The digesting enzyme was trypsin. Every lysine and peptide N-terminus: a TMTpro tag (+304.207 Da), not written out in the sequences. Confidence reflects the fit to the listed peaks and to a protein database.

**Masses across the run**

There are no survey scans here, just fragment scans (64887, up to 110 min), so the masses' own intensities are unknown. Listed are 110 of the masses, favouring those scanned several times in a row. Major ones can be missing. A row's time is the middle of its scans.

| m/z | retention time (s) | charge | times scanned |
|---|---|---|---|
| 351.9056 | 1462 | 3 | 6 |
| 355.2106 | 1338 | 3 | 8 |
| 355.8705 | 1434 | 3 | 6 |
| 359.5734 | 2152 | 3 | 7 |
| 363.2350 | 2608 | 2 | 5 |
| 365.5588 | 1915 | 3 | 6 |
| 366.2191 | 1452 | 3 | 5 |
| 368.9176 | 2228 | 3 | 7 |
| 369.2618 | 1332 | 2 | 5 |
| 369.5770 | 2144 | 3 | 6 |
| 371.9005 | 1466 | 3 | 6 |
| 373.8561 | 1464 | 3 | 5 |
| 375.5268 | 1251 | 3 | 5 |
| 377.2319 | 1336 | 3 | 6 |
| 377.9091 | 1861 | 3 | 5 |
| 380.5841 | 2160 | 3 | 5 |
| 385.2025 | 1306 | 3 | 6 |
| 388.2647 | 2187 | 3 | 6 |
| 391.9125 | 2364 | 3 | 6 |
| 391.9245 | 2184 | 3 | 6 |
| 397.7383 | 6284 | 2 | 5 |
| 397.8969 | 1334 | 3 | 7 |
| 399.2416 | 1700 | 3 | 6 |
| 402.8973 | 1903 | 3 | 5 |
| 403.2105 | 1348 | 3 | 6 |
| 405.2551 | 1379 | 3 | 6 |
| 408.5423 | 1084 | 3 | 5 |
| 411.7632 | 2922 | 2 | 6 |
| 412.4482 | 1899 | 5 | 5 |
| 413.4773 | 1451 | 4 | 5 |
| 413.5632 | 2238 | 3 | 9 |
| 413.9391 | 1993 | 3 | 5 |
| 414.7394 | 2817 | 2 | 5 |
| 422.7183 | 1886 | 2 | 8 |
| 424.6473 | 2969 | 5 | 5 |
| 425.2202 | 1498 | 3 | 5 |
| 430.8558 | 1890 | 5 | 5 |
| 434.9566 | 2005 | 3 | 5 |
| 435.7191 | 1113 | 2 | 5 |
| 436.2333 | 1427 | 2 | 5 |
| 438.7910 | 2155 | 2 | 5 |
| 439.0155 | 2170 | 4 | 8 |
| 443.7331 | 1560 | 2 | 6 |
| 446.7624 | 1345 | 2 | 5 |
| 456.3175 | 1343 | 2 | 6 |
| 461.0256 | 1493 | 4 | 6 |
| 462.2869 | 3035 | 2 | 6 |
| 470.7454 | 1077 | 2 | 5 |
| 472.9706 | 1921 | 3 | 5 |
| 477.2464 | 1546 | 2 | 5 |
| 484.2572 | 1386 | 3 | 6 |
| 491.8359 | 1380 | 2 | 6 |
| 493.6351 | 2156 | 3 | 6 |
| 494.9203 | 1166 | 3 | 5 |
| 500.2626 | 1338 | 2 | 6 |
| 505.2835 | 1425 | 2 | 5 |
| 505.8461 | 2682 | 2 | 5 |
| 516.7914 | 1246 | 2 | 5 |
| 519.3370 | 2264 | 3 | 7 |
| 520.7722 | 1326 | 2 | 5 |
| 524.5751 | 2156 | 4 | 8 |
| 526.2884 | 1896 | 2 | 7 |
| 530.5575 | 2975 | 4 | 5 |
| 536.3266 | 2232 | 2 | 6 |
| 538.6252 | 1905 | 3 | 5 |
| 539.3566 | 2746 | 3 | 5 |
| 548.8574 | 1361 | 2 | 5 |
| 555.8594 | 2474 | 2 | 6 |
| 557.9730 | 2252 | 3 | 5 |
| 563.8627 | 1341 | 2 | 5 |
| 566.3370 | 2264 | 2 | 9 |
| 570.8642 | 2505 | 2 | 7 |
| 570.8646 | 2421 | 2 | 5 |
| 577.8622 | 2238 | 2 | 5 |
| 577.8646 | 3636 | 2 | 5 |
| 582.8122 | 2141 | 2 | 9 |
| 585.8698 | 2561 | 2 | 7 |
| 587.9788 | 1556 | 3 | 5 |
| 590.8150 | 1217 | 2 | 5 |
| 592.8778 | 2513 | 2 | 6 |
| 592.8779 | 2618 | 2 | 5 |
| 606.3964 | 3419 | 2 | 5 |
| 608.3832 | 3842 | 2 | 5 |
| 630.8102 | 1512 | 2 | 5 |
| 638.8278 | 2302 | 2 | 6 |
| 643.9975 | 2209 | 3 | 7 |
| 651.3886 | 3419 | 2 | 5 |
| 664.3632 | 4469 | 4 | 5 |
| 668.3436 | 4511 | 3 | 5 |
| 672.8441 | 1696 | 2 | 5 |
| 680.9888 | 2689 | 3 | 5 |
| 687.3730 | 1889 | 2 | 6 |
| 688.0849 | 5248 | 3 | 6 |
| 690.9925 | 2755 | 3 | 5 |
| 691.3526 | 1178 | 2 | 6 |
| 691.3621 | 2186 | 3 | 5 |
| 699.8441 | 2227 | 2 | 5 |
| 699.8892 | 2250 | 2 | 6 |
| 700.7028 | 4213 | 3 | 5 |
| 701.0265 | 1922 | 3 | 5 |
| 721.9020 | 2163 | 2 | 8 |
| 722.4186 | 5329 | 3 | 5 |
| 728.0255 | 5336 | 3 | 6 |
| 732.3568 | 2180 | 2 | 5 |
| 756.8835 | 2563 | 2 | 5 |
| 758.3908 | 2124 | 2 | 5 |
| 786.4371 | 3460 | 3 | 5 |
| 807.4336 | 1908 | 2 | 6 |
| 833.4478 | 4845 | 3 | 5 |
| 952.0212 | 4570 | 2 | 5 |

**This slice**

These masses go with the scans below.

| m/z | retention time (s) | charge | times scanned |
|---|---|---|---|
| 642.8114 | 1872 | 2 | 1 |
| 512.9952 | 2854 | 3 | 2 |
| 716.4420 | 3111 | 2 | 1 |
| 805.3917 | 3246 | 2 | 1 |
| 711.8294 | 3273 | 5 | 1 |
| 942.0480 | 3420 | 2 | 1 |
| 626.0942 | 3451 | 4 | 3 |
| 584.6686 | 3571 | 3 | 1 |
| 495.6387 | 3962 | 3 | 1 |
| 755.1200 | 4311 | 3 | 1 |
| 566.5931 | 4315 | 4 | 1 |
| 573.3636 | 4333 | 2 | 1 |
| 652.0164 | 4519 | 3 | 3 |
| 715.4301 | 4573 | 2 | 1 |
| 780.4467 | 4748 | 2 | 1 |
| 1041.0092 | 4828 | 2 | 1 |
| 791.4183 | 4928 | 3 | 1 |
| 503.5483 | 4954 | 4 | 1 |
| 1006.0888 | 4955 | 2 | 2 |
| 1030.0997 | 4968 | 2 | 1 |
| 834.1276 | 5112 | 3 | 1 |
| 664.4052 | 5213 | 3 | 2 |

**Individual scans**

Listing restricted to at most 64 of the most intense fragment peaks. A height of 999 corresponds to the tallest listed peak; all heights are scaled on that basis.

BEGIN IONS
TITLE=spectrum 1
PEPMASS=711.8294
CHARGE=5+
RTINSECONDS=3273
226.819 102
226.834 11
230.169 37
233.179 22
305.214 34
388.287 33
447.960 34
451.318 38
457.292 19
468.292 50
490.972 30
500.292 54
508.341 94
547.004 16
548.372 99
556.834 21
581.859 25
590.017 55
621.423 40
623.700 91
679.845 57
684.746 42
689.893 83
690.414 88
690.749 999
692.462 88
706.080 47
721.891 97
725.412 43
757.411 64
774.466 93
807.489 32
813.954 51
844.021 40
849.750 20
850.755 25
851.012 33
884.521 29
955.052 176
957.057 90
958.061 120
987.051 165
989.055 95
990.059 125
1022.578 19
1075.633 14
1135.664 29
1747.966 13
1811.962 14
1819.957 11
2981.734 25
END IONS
Leading candidate: KKGDEPAETPLAQAKPEPK
Posterior probability: 0.90
Labelled peaks: 548.372 is y2 | 774.466 is y4 | 623.700 is b9^3 | 590.017 is b8^3 | 844.021 is y10^2 | 451.318 is y1 | 447.960 is b4^3 | 305.214 is cleaved tag | 490.972 is b5^3 | 884.521 is b8^2 | 547.004 is b7^3 | 1075.633 is b12^2
Likely interfering peptide: M(+15.99)KDLNTDALGK [z=3] - 508.341 is y2 | 621.423 is y3 | 692.462 is y4 | 807.489 is y5 | 1022.578 is y7 | 1135.664 is y8

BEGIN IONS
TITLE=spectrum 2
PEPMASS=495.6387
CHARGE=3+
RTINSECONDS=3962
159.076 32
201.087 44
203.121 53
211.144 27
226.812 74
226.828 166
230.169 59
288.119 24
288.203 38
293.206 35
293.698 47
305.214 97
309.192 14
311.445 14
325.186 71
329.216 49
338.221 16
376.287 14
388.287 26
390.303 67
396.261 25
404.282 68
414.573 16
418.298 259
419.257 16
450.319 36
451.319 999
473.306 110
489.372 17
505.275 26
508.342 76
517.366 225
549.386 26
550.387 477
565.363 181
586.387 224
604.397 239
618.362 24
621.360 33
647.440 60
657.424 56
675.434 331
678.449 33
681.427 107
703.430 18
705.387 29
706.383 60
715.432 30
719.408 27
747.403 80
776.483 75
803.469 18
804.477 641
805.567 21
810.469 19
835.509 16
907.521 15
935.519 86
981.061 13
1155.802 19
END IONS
Leading candidate: IVSAEMVK
Posterior probability: 0.99
Labelled peaks: 451.319 is y1 | 804.477 is b5 | 550.387 is y2 | 675.434 is b4 | 418.298 is b1 | 604.397 is b3 | 517.366 is b2 | 586.387 is b3-18 | 681.427 is y3 | 305.214 is cleaved tag | 935.519 is b6 | 776.483 is a5 | 390.303 is a1 | 647.440 is a4 | 657.424 is b4-18 | 201.087 is int AE | 159.076 is int SA | 288.119 is int SAE | 810.469 is y4 | 489.372 is a2 | 907.521 is a6

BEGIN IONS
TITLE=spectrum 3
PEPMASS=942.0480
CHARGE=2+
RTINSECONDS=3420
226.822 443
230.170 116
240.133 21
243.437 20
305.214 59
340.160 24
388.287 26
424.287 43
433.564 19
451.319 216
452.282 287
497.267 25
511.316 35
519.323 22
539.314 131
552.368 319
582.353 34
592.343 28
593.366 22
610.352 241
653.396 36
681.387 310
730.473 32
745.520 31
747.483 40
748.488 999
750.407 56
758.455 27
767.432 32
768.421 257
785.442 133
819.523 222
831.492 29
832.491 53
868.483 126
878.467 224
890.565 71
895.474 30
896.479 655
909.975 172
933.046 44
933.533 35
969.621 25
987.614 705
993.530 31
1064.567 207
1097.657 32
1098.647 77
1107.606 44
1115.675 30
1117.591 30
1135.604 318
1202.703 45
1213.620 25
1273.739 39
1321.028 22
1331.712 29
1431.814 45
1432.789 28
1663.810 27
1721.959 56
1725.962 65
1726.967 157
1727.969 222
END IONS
Leading candidate: FSAASQPAAPVTK
Posterior probability: 0.99
Labelled peaks: 748.488 is y4 | 987.614 is y7 | 896.479 is b6 | 552.368 is y2 | 1135.604 is b9 | 681.387 is b4 | 452.282 is b1 | 768.421 is b5 | 610.352 is b3 | 878.467 is b6-18 | 819.523 is y5 | 451.319 is y1 | 1064.567 is b8 | 539.314 is b2 | 868.483 is a6 | 1098.647 is y8-17 | 890.565 is y6 | 305.214 is cleaved tag | 750.407 is b5-18 | 1431.814 is y12 | 1202.703 is y9 | 1107.606 is a9 | 933.046 is p-18^2 | 424.287 is a1 | 1273.739 is y10 | 653.396 is a4 | 511.316 is a2 | 933.533 is p-17^2 | 582.353 is a3 | 730.473 is y4-18 | 1097.657 is y8-18 | 993.530 is b7 | 1117.591 is b9-18 | 1115.675 is y8 | 592.343 is b3-18 | 240.133 is int PAA

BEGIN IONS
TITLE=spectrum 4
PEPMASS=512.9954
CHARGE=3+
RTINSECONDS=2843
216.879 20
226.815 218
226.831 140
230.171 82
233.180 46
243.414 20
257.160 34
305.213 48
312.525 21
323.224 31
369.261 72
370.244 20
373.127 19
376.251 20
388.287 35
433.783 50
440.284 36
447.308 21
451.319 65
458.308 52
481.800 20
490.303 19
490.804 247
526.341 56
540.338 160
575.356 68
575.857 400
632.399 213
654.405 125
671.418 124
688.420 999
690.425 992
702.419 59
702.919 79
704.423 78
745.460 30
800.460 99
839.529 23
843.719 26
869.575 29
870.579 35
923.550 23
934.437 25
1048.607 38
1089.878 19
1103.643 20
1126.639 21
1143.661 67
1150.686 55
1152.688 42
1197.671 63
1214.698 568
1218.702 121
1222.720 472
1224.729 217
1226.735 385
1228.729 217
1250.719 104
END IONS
Leading candidate: KENVALVR
Posterior probability: 0.99
Labelled peaks: 575.857 is b5^2 | 490.804 is b3^2 | 632.399 is b6^2 | 540.338 is b4^2 | 671.418 is y6 | 800.460 is y7 | 369.261 is b1^2 | 458.308 is y4 | 433.783 is b2^2 | 305.213 is cleaved tag | 257.160 is y2-17 | 370.244 is y3-17 | 481.800 is b3-18^2

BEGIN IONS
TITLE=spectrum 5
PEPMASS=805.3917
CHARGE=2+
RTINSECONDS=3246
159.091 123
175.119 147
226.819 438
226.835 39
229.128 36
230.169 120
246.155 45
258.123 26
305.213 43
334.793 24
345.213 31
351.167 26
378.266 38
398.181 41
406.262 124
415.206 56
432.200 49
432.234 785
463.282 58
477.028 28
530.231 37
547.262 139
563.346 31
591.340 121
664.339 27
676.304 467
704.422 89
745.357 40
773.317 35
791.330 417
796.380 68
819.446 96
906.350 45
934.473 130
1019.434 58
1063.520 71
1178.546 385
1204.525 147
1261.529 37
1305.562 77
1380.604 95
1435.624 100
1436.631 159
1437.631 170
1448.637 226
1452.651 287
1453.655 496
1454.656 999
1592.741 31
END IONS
Leading candidate: TGQLDDEDWAR
Posterior probability: 0.99
Labelled peaks: 432.234 is y3 | 676.304 is y5 | 791.330 is y6 | 1178.546 is b8 | 175.119 is y1 | 1204.525 is y10 | 547.262 is y4 | 934.473 is b6 | 406.262 is b1 | 159.091 is immonium W | 591.340 is b3 | 819.446 is b5 | 704.422 is b4 | 1063.520 is b7 | 796.380 is p-18^2 | 1019.434 is y8 | 463.282 is b2 | 415.206 is y3-17 | 246.155 is y2 | 906.350 is y7 | 305.213 is cleaved tag | 378.266 is a1 | 530.231 is y4-17 | 229.128 is y2-17 | 773.317 is y6-18 | 563.346 is a3 | 258.123 is int WA

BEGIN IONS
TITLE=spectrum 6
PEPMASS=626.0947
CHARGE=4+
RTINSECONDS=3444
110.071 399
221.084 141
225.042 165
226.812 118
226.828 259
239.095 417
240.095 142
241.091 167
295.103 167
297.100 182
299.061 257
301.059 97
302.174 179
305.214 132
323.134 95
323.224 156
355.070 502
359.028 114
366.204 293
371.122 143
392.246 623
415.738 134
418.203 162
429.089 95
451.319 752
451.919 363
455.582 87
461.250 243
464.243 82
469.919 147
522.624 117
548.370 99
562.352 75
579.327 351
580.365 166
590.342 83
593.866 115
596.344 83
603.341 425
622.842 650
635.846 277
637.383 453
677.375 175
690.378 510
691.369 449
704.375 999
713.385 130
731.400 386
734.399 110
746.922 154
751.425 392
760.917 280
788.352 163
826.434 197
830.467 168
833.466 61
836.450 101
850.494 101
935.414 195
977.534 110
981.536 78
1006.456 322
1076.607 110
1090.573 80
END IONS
Leading candidate: SPNQVFVHGHLMVNGEK
Posterior probability: 0.99
Labelled peaks: 704.375 is b10^2 | 451.319 is y1 | 392.246 is b1 | 637.383 is y3 | 603.341 is b3 | 110.071 is immonium H | 751.425 is y4 | 731.400 is b4 | 760.917 is b11^2 | 635.846 is b9^2 | 826.434 is b12^2 | 830.467 is b5 | 580.365 is y2 | 469.919 is b10^3 | 305.214 is cleaved tag | 713.385 is y10^2 | 977.534 is b6 | 734.399 is y4-17 | 1076.607 is b7 | 836.450 is y12^2 | 850.494 is y5 | 981.536 is y6 | 562.352 is y2-18 | 833.466 is y5-17

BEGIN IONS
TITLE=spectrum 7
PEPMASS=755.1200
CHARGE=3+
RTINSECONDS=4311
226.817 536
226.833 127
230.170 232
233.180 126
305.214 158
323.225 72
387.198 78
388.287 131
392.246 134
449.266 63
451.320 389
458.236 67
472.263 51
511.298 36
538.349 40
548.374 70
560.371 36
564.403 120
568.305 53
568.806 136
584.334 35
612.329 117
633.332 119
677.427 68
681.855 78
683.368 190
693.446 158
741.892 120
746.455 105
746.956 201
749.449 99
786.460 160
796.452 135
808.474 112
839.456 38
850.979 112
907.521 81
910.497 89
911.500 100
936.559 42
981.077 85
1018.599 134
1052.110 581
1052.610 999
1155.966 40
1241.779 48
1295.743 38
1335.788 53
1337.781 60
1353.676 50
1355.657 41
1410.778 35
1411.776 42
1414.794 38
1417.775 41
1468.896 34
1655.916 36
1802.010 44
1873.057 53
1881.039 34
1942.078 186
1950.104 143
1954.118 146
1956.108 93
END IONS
Leading candidate: SGYALNLKDELK
Posterior probability: 0.99
Labelled peaks: 451.320 is y1 | 683.368 is b4 | 693.446 is y3 | 305.214 is cleaved tag | 796.452 is b5 | 392.246 is b1 | 564.403 is y2 | 612.329 is b3 | 808.474 is y4 | 911.500 is b6+i | 749.449 is p-17^3 | 910.497 is b6 | 677.427 is y6^2 | 449.266 is b2 | 936.559 is y11^2 | 584.334 is a3

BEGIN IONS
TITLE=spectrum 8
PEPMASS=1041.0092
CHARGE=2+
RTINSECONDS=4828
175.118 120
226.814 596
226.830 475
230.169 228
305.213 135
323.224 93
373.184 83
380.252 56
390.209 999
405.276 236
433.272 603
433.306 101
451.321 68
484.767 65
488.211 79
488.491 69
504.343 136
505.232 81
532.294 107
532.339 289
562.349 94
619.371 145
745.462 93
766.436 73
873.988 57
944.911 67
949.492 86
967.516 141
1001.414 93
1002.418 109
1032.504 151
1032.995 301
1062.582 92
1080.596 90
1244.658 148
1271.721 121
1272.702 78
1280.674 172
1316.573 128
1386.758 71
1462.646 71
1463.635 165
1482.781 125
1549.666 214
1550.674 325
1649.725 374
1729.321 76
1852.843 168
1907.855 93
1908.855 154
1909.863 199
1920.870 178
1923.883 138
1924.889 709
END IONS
Leading candidate: QVSFNSIYMMADSGAR
Posterior probability: 0.99
Labelled peaks: 390.209 is y4 | 433.272 is b1 | 1550.674 is y14+i | 532.339 is b2 | 405.276 is a1 | 1549.666 is y14 | 1032.504 is p-17^2 | 619.371 is b3 | 967.516 is b6 | 504.343 is a2 | 305.213 is cleaved tag | 175.118 is y1 | 1002.418 is y9+i | 1001.414 is y9 | 1062.582 is b7-18 | 1080.596 is b7 | 949.492 is b6-18 | 373.184 is y4-17 | 505.232 is y5 | 488.211 is y5-17 | 766.436 is b4 | 1462.646 is y13

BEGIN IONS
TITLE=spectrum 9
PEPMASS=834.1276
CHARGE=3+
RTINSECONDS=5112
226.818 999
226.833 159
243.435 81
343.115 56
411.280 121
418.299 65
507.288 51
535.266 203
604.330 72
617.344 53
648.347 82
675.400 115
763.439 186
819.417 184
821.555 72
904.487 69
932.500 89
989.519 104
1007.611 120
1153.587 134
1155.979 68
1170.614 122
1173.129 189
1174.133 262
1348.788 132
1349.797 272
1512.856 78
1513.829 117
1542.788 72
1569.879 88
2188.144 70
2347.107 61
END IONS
Leading candidate: DDLGNLGYPLMADLTKR
Posterior probability: 0.99
Labelled peaks: 535.266 is b2 | 819.417 is b5 | 1348.788 is y9 | 411.280 is y4^2 | 1007.611 is y6 | 989.519 is b7 | 932.500 is b6 | 648.347 is b3 | 821.555 is y4

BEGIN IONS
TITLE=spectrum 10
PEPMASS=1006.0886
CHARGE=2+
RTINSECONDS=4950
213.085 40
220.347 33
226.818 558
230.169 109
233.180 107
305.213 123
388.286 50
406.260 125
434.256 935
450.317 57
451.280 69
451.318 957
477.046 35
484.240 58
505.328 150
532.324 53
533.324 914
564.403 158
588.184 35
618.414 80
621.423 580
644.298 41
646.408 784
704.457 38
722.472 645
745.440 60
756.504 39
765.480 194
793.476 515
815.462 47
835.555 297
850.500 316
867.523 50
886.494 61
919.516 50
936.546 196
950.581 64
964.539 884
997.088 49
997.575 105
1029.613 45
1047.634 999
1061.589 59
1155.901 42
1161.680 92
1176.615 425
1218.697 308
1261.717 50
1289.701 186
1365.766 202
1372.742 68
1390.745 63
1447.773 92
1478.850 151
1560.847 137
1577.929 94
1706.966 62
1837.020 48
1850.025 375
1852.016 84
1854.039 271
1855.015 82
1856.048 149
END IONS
Leading candidate: EVLFGNPDITGIK
Posterior probability: 0.99
Labelled peaks: 1047.634 is y7 | 451.318 is y1 | 434.256 is b1 | 533.324 is b2 | 964.539 is b6 | 646.408 is b3 | 722.472 is y4 | 621.423 is y3 | 793.476 is b4 | 1176.615 is b8 | 850.500 is b5 | 1218.697 is y9 | 835.555 is y5 | 1365.766 is y10 | 936.546 is a6 | 765.480 is a4 | 1289.701 is b9 | 564.403 is y2 | 1478.850 is y11 | 505.328 is a2 | 1560.847 is b12 | 406.260 is a1 | 305.213 is cleaved tag | 997.575 is p-17^2 | 1577.929 is y12 | 1161.680 is y8 | 1447.773 is b11 | 618.414 is a3 | 1372.742 is b10-18 | 950.581 is y6 | 1390.745 is b10 | 1061.589 is b7 | 484.240 is int PDITG | 997.088 is p-18^2 | 213.085 is int PD | 704.457 is y4-18

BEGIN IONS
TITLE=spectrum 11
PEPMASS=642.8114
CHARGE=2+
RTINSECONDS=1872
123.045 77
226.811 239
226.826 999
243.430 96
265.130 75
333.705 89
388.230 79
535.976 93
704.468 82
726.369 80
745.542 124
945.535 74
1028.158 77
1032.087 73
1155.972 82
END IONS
Leading candidate: unidentified

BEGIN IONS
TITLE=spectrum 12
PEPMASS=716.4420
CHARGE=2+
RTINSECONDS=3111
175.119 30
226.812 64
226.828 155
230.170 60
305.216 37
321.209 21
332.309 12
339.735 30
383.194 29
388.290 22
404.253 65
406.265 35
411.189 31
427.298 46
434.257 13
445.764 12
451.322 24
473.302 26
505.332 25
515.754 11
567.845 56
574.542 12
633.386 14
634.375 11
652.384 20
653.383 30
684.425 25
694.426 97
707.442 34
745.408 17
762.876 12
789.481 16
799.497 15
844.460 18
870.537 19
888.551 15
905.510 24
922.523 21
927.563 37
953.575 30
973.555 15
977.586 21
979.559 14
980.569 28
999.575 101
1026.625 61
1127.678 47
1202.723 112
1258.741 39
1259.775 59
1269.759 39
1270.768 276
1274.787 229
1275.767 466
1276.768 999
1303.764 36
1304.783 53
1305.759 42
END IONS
Leading candidate: unknown

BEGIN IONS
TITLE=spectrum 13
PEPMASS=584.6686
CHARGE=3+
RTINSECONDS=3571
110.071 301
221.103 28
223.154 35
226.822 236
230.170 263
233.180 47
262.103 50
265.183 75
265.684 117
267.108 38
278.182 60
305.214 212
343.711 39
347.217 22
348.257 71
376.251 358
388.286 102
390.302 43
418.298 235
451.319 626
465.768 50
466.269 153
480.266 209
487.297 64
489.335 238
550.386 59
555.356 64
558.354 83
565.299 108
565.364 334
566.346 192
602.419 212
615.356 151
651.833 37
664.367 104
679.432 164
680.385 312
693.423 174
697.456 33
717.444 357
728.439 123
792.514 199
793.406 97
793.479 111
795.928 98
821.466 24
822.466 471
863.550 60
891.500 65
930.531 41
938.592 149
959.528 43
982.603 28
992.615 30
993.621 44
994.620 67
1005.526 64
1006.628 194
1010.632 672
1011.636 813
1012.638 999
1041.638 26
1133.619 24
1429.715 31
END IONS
Leading candidate: LFQEHIDNK
Posterior probability: 0.90
Other possibilities: LFQEHINDK (0.10)
Two adjacent residues could be the other way round.
Labelled peaks (best match): 451.319 is y1 | 822.466 is b4 | 565.364 is b2 | 680.385 is y3 | 110.071 is immonium H | 418.298 is b1 | 305.214 is cleaved tag | 480.266 is b5^2 | 693.423 is b3 | 793.479 is y4 | 465.768 is y5^2 | 959.528 is b5 | 390.302 is a1 | 930.531 is y5

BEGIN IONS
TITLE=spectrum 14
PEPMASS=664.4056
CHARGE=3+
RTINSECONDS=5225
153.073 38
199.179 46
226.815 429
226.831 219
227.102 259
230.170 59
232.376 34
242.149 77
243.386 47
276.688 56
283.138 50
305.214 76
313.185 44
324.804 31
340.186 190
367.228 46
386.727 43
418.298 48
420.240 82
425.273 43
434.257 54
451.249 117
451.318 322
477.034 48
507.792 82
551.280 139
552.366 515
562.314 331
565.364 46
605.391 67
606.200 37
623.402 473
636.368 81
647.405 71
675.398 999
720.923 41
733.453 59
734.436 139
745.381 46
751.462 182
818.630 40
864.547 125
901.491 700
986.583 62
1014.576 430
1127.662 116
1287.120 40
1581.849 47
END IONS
Leading candidate: EQLPELILQATK
Posterior probability: 0.99
Labelled peaks: 675.398 is b3 | 901.491 is b5 | 552.366 is y2 | 623.402 is y3 | 1014.576 is b6 | 562.314 is b2 | 451.318 is y1 | 227.102 is int PE | 340.186 is int LPE | 751.462 is y4 | 734.436 is y4-17 | 864.547 is y5 | 1127.662 is b7 | 242.149 is int QL | 305.214 is cleaved tag | 647.405 is a3 | 605.391 is y3-18 | 986.583 is a6 | 733.453 is y4-18 | 276.688 is y2^2 | 434.257 is b1 | 367.228 is y4-18^2 | 313.185 is int LQA

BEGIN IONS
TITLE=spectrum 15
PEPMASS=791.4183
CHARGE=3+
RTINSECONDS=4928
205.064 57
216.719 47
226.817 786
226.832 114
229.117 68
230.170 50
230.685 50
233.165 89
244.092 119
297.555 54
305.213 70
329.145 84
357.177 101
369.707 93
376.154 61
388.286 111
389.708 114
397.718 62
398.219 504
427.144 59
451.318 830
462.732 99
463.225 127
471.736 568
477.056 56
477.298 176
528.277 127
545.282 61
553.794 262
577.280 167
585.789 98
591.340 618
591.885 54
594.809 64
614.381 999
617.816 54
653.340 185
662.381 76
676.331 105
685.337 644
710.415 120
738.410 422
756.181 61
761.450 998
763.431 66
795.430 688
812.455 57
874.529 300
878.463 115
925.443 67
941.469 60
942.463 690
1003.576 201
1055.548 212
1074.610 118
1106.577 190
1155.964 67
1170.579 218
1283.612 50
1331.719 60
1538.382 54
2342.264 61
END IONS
Leading candidate: TANFGM(+15.99)LDQAEIFYK
Posterior probability: 0.99
Labelled peaks: 614.381 is y2 | 761.450 is y3 | 451.318 is y1 | 942.463 is b6 | 795.430 is b5 | 591.340 is b3 | 738.410 is b4 | 874.529 is y4 | 1170.579 is b8 | 1055.548 is b7 | 1003.576 is y5 | 1106.577 is b8-64 | 477.298 is b2 | 710.415 is a4 | 244.092 is int DQ | 1074.610 is y6 | 878.463 is b6-64 | 357.177 is int LDQ | 329.145 is int QAE | 305.213 is cleaved tag | 229.117 is int LD | 925.443 is b6-17 | 376.154 is int M(+15.99)LD | 205.064 is int GM(+15.99)

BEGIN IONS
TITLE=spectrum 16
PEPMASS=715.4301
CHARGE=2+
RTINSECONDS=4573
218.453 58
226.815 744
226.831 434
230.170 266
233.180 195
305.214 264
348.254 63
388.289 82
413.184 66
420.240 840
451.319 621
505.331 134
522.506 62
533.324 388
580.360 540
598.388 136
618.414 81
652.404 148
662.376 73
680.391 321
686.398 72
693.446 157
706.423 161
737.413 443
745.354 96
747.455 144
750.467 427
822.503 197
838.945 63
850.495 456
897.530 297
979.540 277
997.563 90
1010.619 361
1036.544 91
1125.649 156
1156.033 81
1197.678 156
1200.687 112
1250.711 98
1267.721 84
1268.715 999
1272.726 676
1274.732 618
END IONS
Leading candidate: DLFGIEK
Posterior probability: 0.99
Labelled peaks: 420.240 is b1 | 451.319 is y1 | 580.360 is y2 | 850.495 is b5 | 737.413 is b4 | 750.467 is y4 | 533.324 is b2 | 1010.619 is y6 | 680.391 is b3 | 897.530 is y5 | 979.540 is b6 | 305.214 is cleaved tag | 822.503 is a5 | 706.423 is p-18^2 | 693.446 is y3 | 505.331 is a2 | 662.376 is b3-18

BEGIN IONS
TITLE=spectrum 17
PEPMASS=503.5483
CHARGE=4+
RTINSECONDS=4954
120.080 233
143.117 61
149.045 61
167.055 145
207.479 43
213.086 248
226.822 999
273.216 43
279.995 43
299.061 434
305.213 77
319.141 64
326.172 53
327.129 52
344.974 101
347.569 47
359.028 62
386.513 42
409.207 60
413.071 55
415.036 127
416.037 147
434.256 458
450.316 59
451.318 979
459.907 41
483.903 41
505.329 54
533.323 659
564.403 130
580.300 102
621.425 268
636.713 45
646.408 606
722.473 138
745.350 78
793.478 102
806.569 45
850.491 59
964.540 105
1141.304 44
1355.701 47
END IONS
Same neutral mass as scan 10, in a different charge state and at about the same time. The peaks in common include scan 10's b3, b4, b5, b6, y1, y2, y3 and y4.
Leading candidate: EVLFGNPDITGIK
Posterior probability: 0.99
Labelled peaks: 451.318 is y1 | 533.323 is b2 | 646.408 is b3 | 434.256 is b1 | 621.425 is y3 | 213.086 is int PD | 120.080 is immonium F | 722.473 is y4 | 564.403 is y2 | 964.540 is b6 | 793.478 is b4 | 305.213 is cleaved tag | 319.141 is int FGN | 850.491 is b5 | 505.329 is a2 | 326.172 is int PDI | 327.129 is int NPD

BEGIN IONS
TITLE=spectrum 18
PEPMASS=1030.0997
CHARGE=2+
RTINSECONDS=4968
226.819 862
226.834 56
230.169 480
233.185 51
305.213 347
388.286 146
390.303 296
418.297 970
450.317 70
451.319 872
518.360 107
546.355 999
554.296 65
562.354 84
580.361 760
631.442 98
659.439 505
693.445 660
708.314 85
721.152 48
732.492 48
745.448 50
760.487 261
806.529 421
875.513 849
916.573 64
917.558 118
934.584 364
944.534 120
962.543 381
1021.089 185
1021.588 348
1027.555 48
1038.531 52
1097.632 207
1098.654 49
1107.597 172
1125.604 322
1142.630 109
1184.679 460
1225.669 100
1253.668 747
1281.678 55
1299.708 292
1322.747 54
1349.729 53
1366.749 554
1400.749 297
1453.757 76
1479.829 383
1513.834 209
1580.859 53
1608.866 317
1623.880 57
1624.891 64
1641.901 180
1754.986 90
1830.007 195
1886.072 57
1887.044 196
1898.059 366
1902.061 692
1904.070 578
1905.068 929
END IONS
Leading candidate: LQLTDSYQLLEK
Posterior probability: 0.99
Labelled peaks: 546.355 is b2 | 418.297 is b1 | 451.319 is y1 | 875.513 is b5 | 580.361 is y2 | 1253.668 is b8 | 693.445 is y3 | 1366.749 is b9 | 659.439 is b3 | 1184.679 is y7 | 806.529 is y4 | 1479.829 is b10 | 962.543 is b6 | 934.584 is y5 | 1021.588 is p-17^2 | 305.213 is cleaved tag | 1125.604 is b7 | 1608.866 is b11 | 1400.749 is y9 | 390.303 is a1 | 1299.708 is y8 | 760.487 is b4 | 1513.834 is y10 | 1021.089 is p-18^2 | 1641.901 is y11 | 1107.597 is b7-18 | 944.534 is b6-18 | 917.558 is y5-17 | 518.360 is a2 | 1225.669 is a8 | 631.442 is a3 | 562.354 is y2-18 | 916.573 is y5-18 | 1624.891 is y11-18+i | 1623.880 is y11-18 | 1349.729 is b9-17 | 732.492 is a4

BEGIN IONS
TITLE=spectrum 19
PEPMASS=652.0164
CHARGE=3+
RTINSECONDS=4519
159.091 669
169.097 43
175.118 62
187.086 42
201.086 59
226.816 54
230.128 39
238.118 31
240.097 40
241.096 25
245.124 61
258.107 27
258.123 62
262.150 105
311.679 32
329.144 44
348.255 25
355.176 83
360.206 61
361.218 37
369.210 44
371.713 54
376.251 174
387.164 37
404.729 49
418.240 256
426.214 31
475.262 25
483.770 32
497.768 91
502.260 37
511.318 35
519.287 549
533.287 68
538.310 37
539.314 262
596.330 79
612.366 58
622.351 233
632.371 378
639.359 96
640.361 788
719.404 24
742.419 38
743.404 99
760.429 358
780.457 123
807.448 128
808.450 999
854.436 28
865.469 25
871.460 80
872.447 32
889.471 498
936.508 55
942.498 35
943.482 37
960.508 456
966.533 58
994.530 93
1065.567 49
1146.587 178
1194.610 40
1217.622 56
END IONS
Leading candidate: AYTPAWAEQITGVSR
Posterior probability: 0.99
Labelled peaks: 808.450 is b5 | 640.361 is b3 | 159.091 is immonium W | 519.287 is y5 | 889.471 is y8 | 960.508 is y9 | 632.371 is y6 | 760.429 is y7 | 539.314 is b2 | 418.240 is y4 | 622.351 is b3-18 | 1146.587 is y10 | 376.251 is b1 | 780.457 is a5 | 262.150 is y2 | 743.404 is y7-17 | 994.530 is b6 | 355.176 is int PAW | 871.460 is y8-18 | 258.123 is int AW | 175.118 is y1 | 245.124 is y2-17 | 201.086 is int AE | 612.366 is a3 | 966.533 is a6 | 1217.622 is y11 | 371.713 is y7-18^2 | 1065.567 is b7 | 329.144 is int AEQ | 169.097 is int PA | 1194.610 is b8 | 240.097 is int EQ-18 | 230.128 is int AW-28 | 742.419 is y7-18 | 387.164 is int WAE | 502.260 is y5-17 | 943.482 is y9-17 | 361.218 is y3 | 942.498 is y9-18 | 511.318 is a2 | 872.447 is y8-17 | 426.214 is int PAWA | 258.107 is int EQ | 348.255 is a1 | 719.404 is b4-18

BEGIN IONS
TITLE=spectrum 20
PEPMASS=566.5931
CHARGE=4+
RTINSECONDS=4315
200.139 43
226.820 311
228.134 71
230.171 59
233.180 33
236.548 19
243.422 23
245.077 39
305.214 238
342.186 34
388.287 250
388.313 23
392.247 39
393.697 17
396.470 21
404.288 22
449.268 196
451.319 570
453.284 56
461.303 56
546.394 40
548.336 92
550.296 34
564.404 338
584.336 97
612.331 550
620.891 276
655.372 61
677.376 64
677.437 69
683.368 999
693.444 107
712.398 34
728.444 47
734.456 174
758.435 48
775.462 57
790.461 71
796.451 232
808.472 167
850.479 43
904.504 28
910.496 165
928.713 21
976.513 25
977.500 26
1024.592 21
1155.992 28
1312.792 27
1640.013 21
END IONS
Same neutral mass as scan 7, in a different charge state and at about the same time. Recurring here: scan 7's b4, b5, b6, y1, y2, y3, y4 and y6^2.
Leading candidate: SGYALNLKDELK
Posterior probability: 0.99
Labelled peaks: 683.368 is b4 | 451.319 is y1 | 612.331 is b3 | 564.404 is y2 | 620.891 is y5^2 | 305.214 is cleaved tag | 796.451 is b5 | 449.268 is b2 | 734.456 is y7^2 | 808.472 is y4 | 910.496 is b6 | 693.444 is y3 | 584.336 is a3 | 548.336 is int KD | 790.461 is y4-18 | 228.134 is int LN | 677.437 is y6^2 | 677.376 is int KDE | 655.372 is a4 | 775.462 is int NLKD | 728.444 is b8^2 | 850.479 is b10^2 | 200.139 is int LN-28 | 546.394 is y2-18 | 245.077 is int DE | 392.247 is b1

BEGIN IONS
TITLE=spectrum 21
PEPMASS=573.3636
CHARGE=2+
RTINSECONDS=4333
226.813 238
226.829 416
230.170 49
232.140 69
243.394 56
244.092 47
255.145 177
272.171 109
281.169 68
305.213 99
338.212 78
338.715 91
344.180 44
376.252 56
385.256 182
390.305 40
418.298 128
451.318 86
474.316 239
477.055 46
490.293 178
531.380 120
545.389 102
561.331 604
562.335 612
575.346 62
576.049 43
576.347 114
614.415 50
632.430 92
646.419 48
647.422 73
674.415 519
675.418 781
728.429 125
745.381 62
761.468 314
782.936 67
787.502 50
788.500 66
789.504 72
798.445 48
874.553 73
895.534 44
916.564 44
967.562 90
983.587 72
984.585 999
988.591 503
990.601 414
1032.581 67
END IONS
Leading candidate: LLTELPR
Posterior probability: 0.95
Labelled peaks: 761.468 is b4 | 385.256 is y3 | 255.145 is y2-17 | 418.298 is b1 | 728.429 is y6 | 531.380 is b2 | 272.171 is y2 | 305.213 is cleaved tag | 632.430 is b3 | 874.553 is b5 | 614.415 is b3-18 | 390.305 is a1

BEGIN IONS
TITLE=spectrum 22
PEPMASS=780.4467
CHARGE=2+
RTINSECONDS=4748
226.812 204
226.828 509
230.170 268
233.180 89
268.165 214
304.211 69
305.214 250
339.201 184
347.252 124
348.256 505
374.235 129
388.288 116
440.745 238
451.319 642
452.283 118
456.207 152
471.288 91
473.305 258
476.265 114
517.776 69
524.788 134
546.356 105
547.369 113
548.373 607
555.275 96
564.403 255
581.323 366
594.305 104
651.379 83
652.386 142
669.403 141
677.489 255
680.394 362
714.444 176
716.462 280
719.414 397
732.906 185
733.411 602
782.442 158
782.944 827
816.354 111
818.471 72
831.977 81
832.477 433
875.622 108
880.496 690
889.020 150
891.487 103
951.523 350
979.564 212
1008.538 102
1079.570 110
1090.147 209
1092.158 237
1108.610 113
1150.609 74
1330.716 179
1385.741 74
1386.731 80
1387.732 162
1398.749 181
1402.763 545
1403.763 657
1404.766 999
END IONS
Leading candidate: FEVPNPNGLLR
Posterior probability: 0.90
Labelled peaks: 880.496 is y8 | 581.323 is b2 | 680.394 is b3 | 305.214 is cleaved tag | 979.564 is y9 | 669.403 is y6 | 452.283 is b1 | 1108.610 is y10 | 891.487 is b5

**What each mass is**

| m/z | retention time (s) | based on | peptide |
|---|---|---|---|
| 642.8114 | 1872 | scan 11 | unknown |
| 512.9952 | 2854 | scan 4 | KENVALVR |
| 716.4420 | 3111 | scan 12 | unknown |
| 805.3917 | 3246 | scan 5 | TGQLDDEDWAR |
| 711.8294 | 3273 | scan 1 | KKGDEPAETPLAQAKPEPK |
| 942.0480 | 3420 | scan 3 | FSAASQPAAPVTK |
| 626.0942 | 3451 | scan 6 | SPNQVFVHGHLMVNGEK |
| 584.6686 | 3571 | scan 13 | LFQEHIDNK |
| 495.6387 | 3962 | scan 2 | IVSAEMVK |
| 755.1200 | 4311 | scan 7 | SGYALNLKDELK |
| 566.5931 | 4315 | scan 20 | SGYALNLKDELK |
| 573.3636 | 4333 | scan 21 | LLTELPR |
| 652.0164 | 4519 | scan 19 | AYTPAWAEQITGVSR |
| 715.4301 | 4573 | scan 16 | DLFGIEK |
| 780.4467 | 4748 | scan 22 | FEVPNPNGLLR |
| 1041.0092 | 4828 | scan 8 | QVSFNSIYMMADSGAR |
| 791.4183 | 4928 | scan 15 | TANFGM(+15.99)LDQAEIFYK |
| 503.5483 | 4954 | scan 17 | EVLFGNPDITGIK |
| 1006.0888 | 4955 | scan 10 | EVLFGNPDITGIK |
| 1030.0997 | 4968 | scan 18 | LQLTDSYQLLEK |
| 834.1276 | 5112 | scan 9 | DDLGNLGYPLMADLTKR |
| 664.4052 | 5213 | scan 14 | EQLPELILQATK |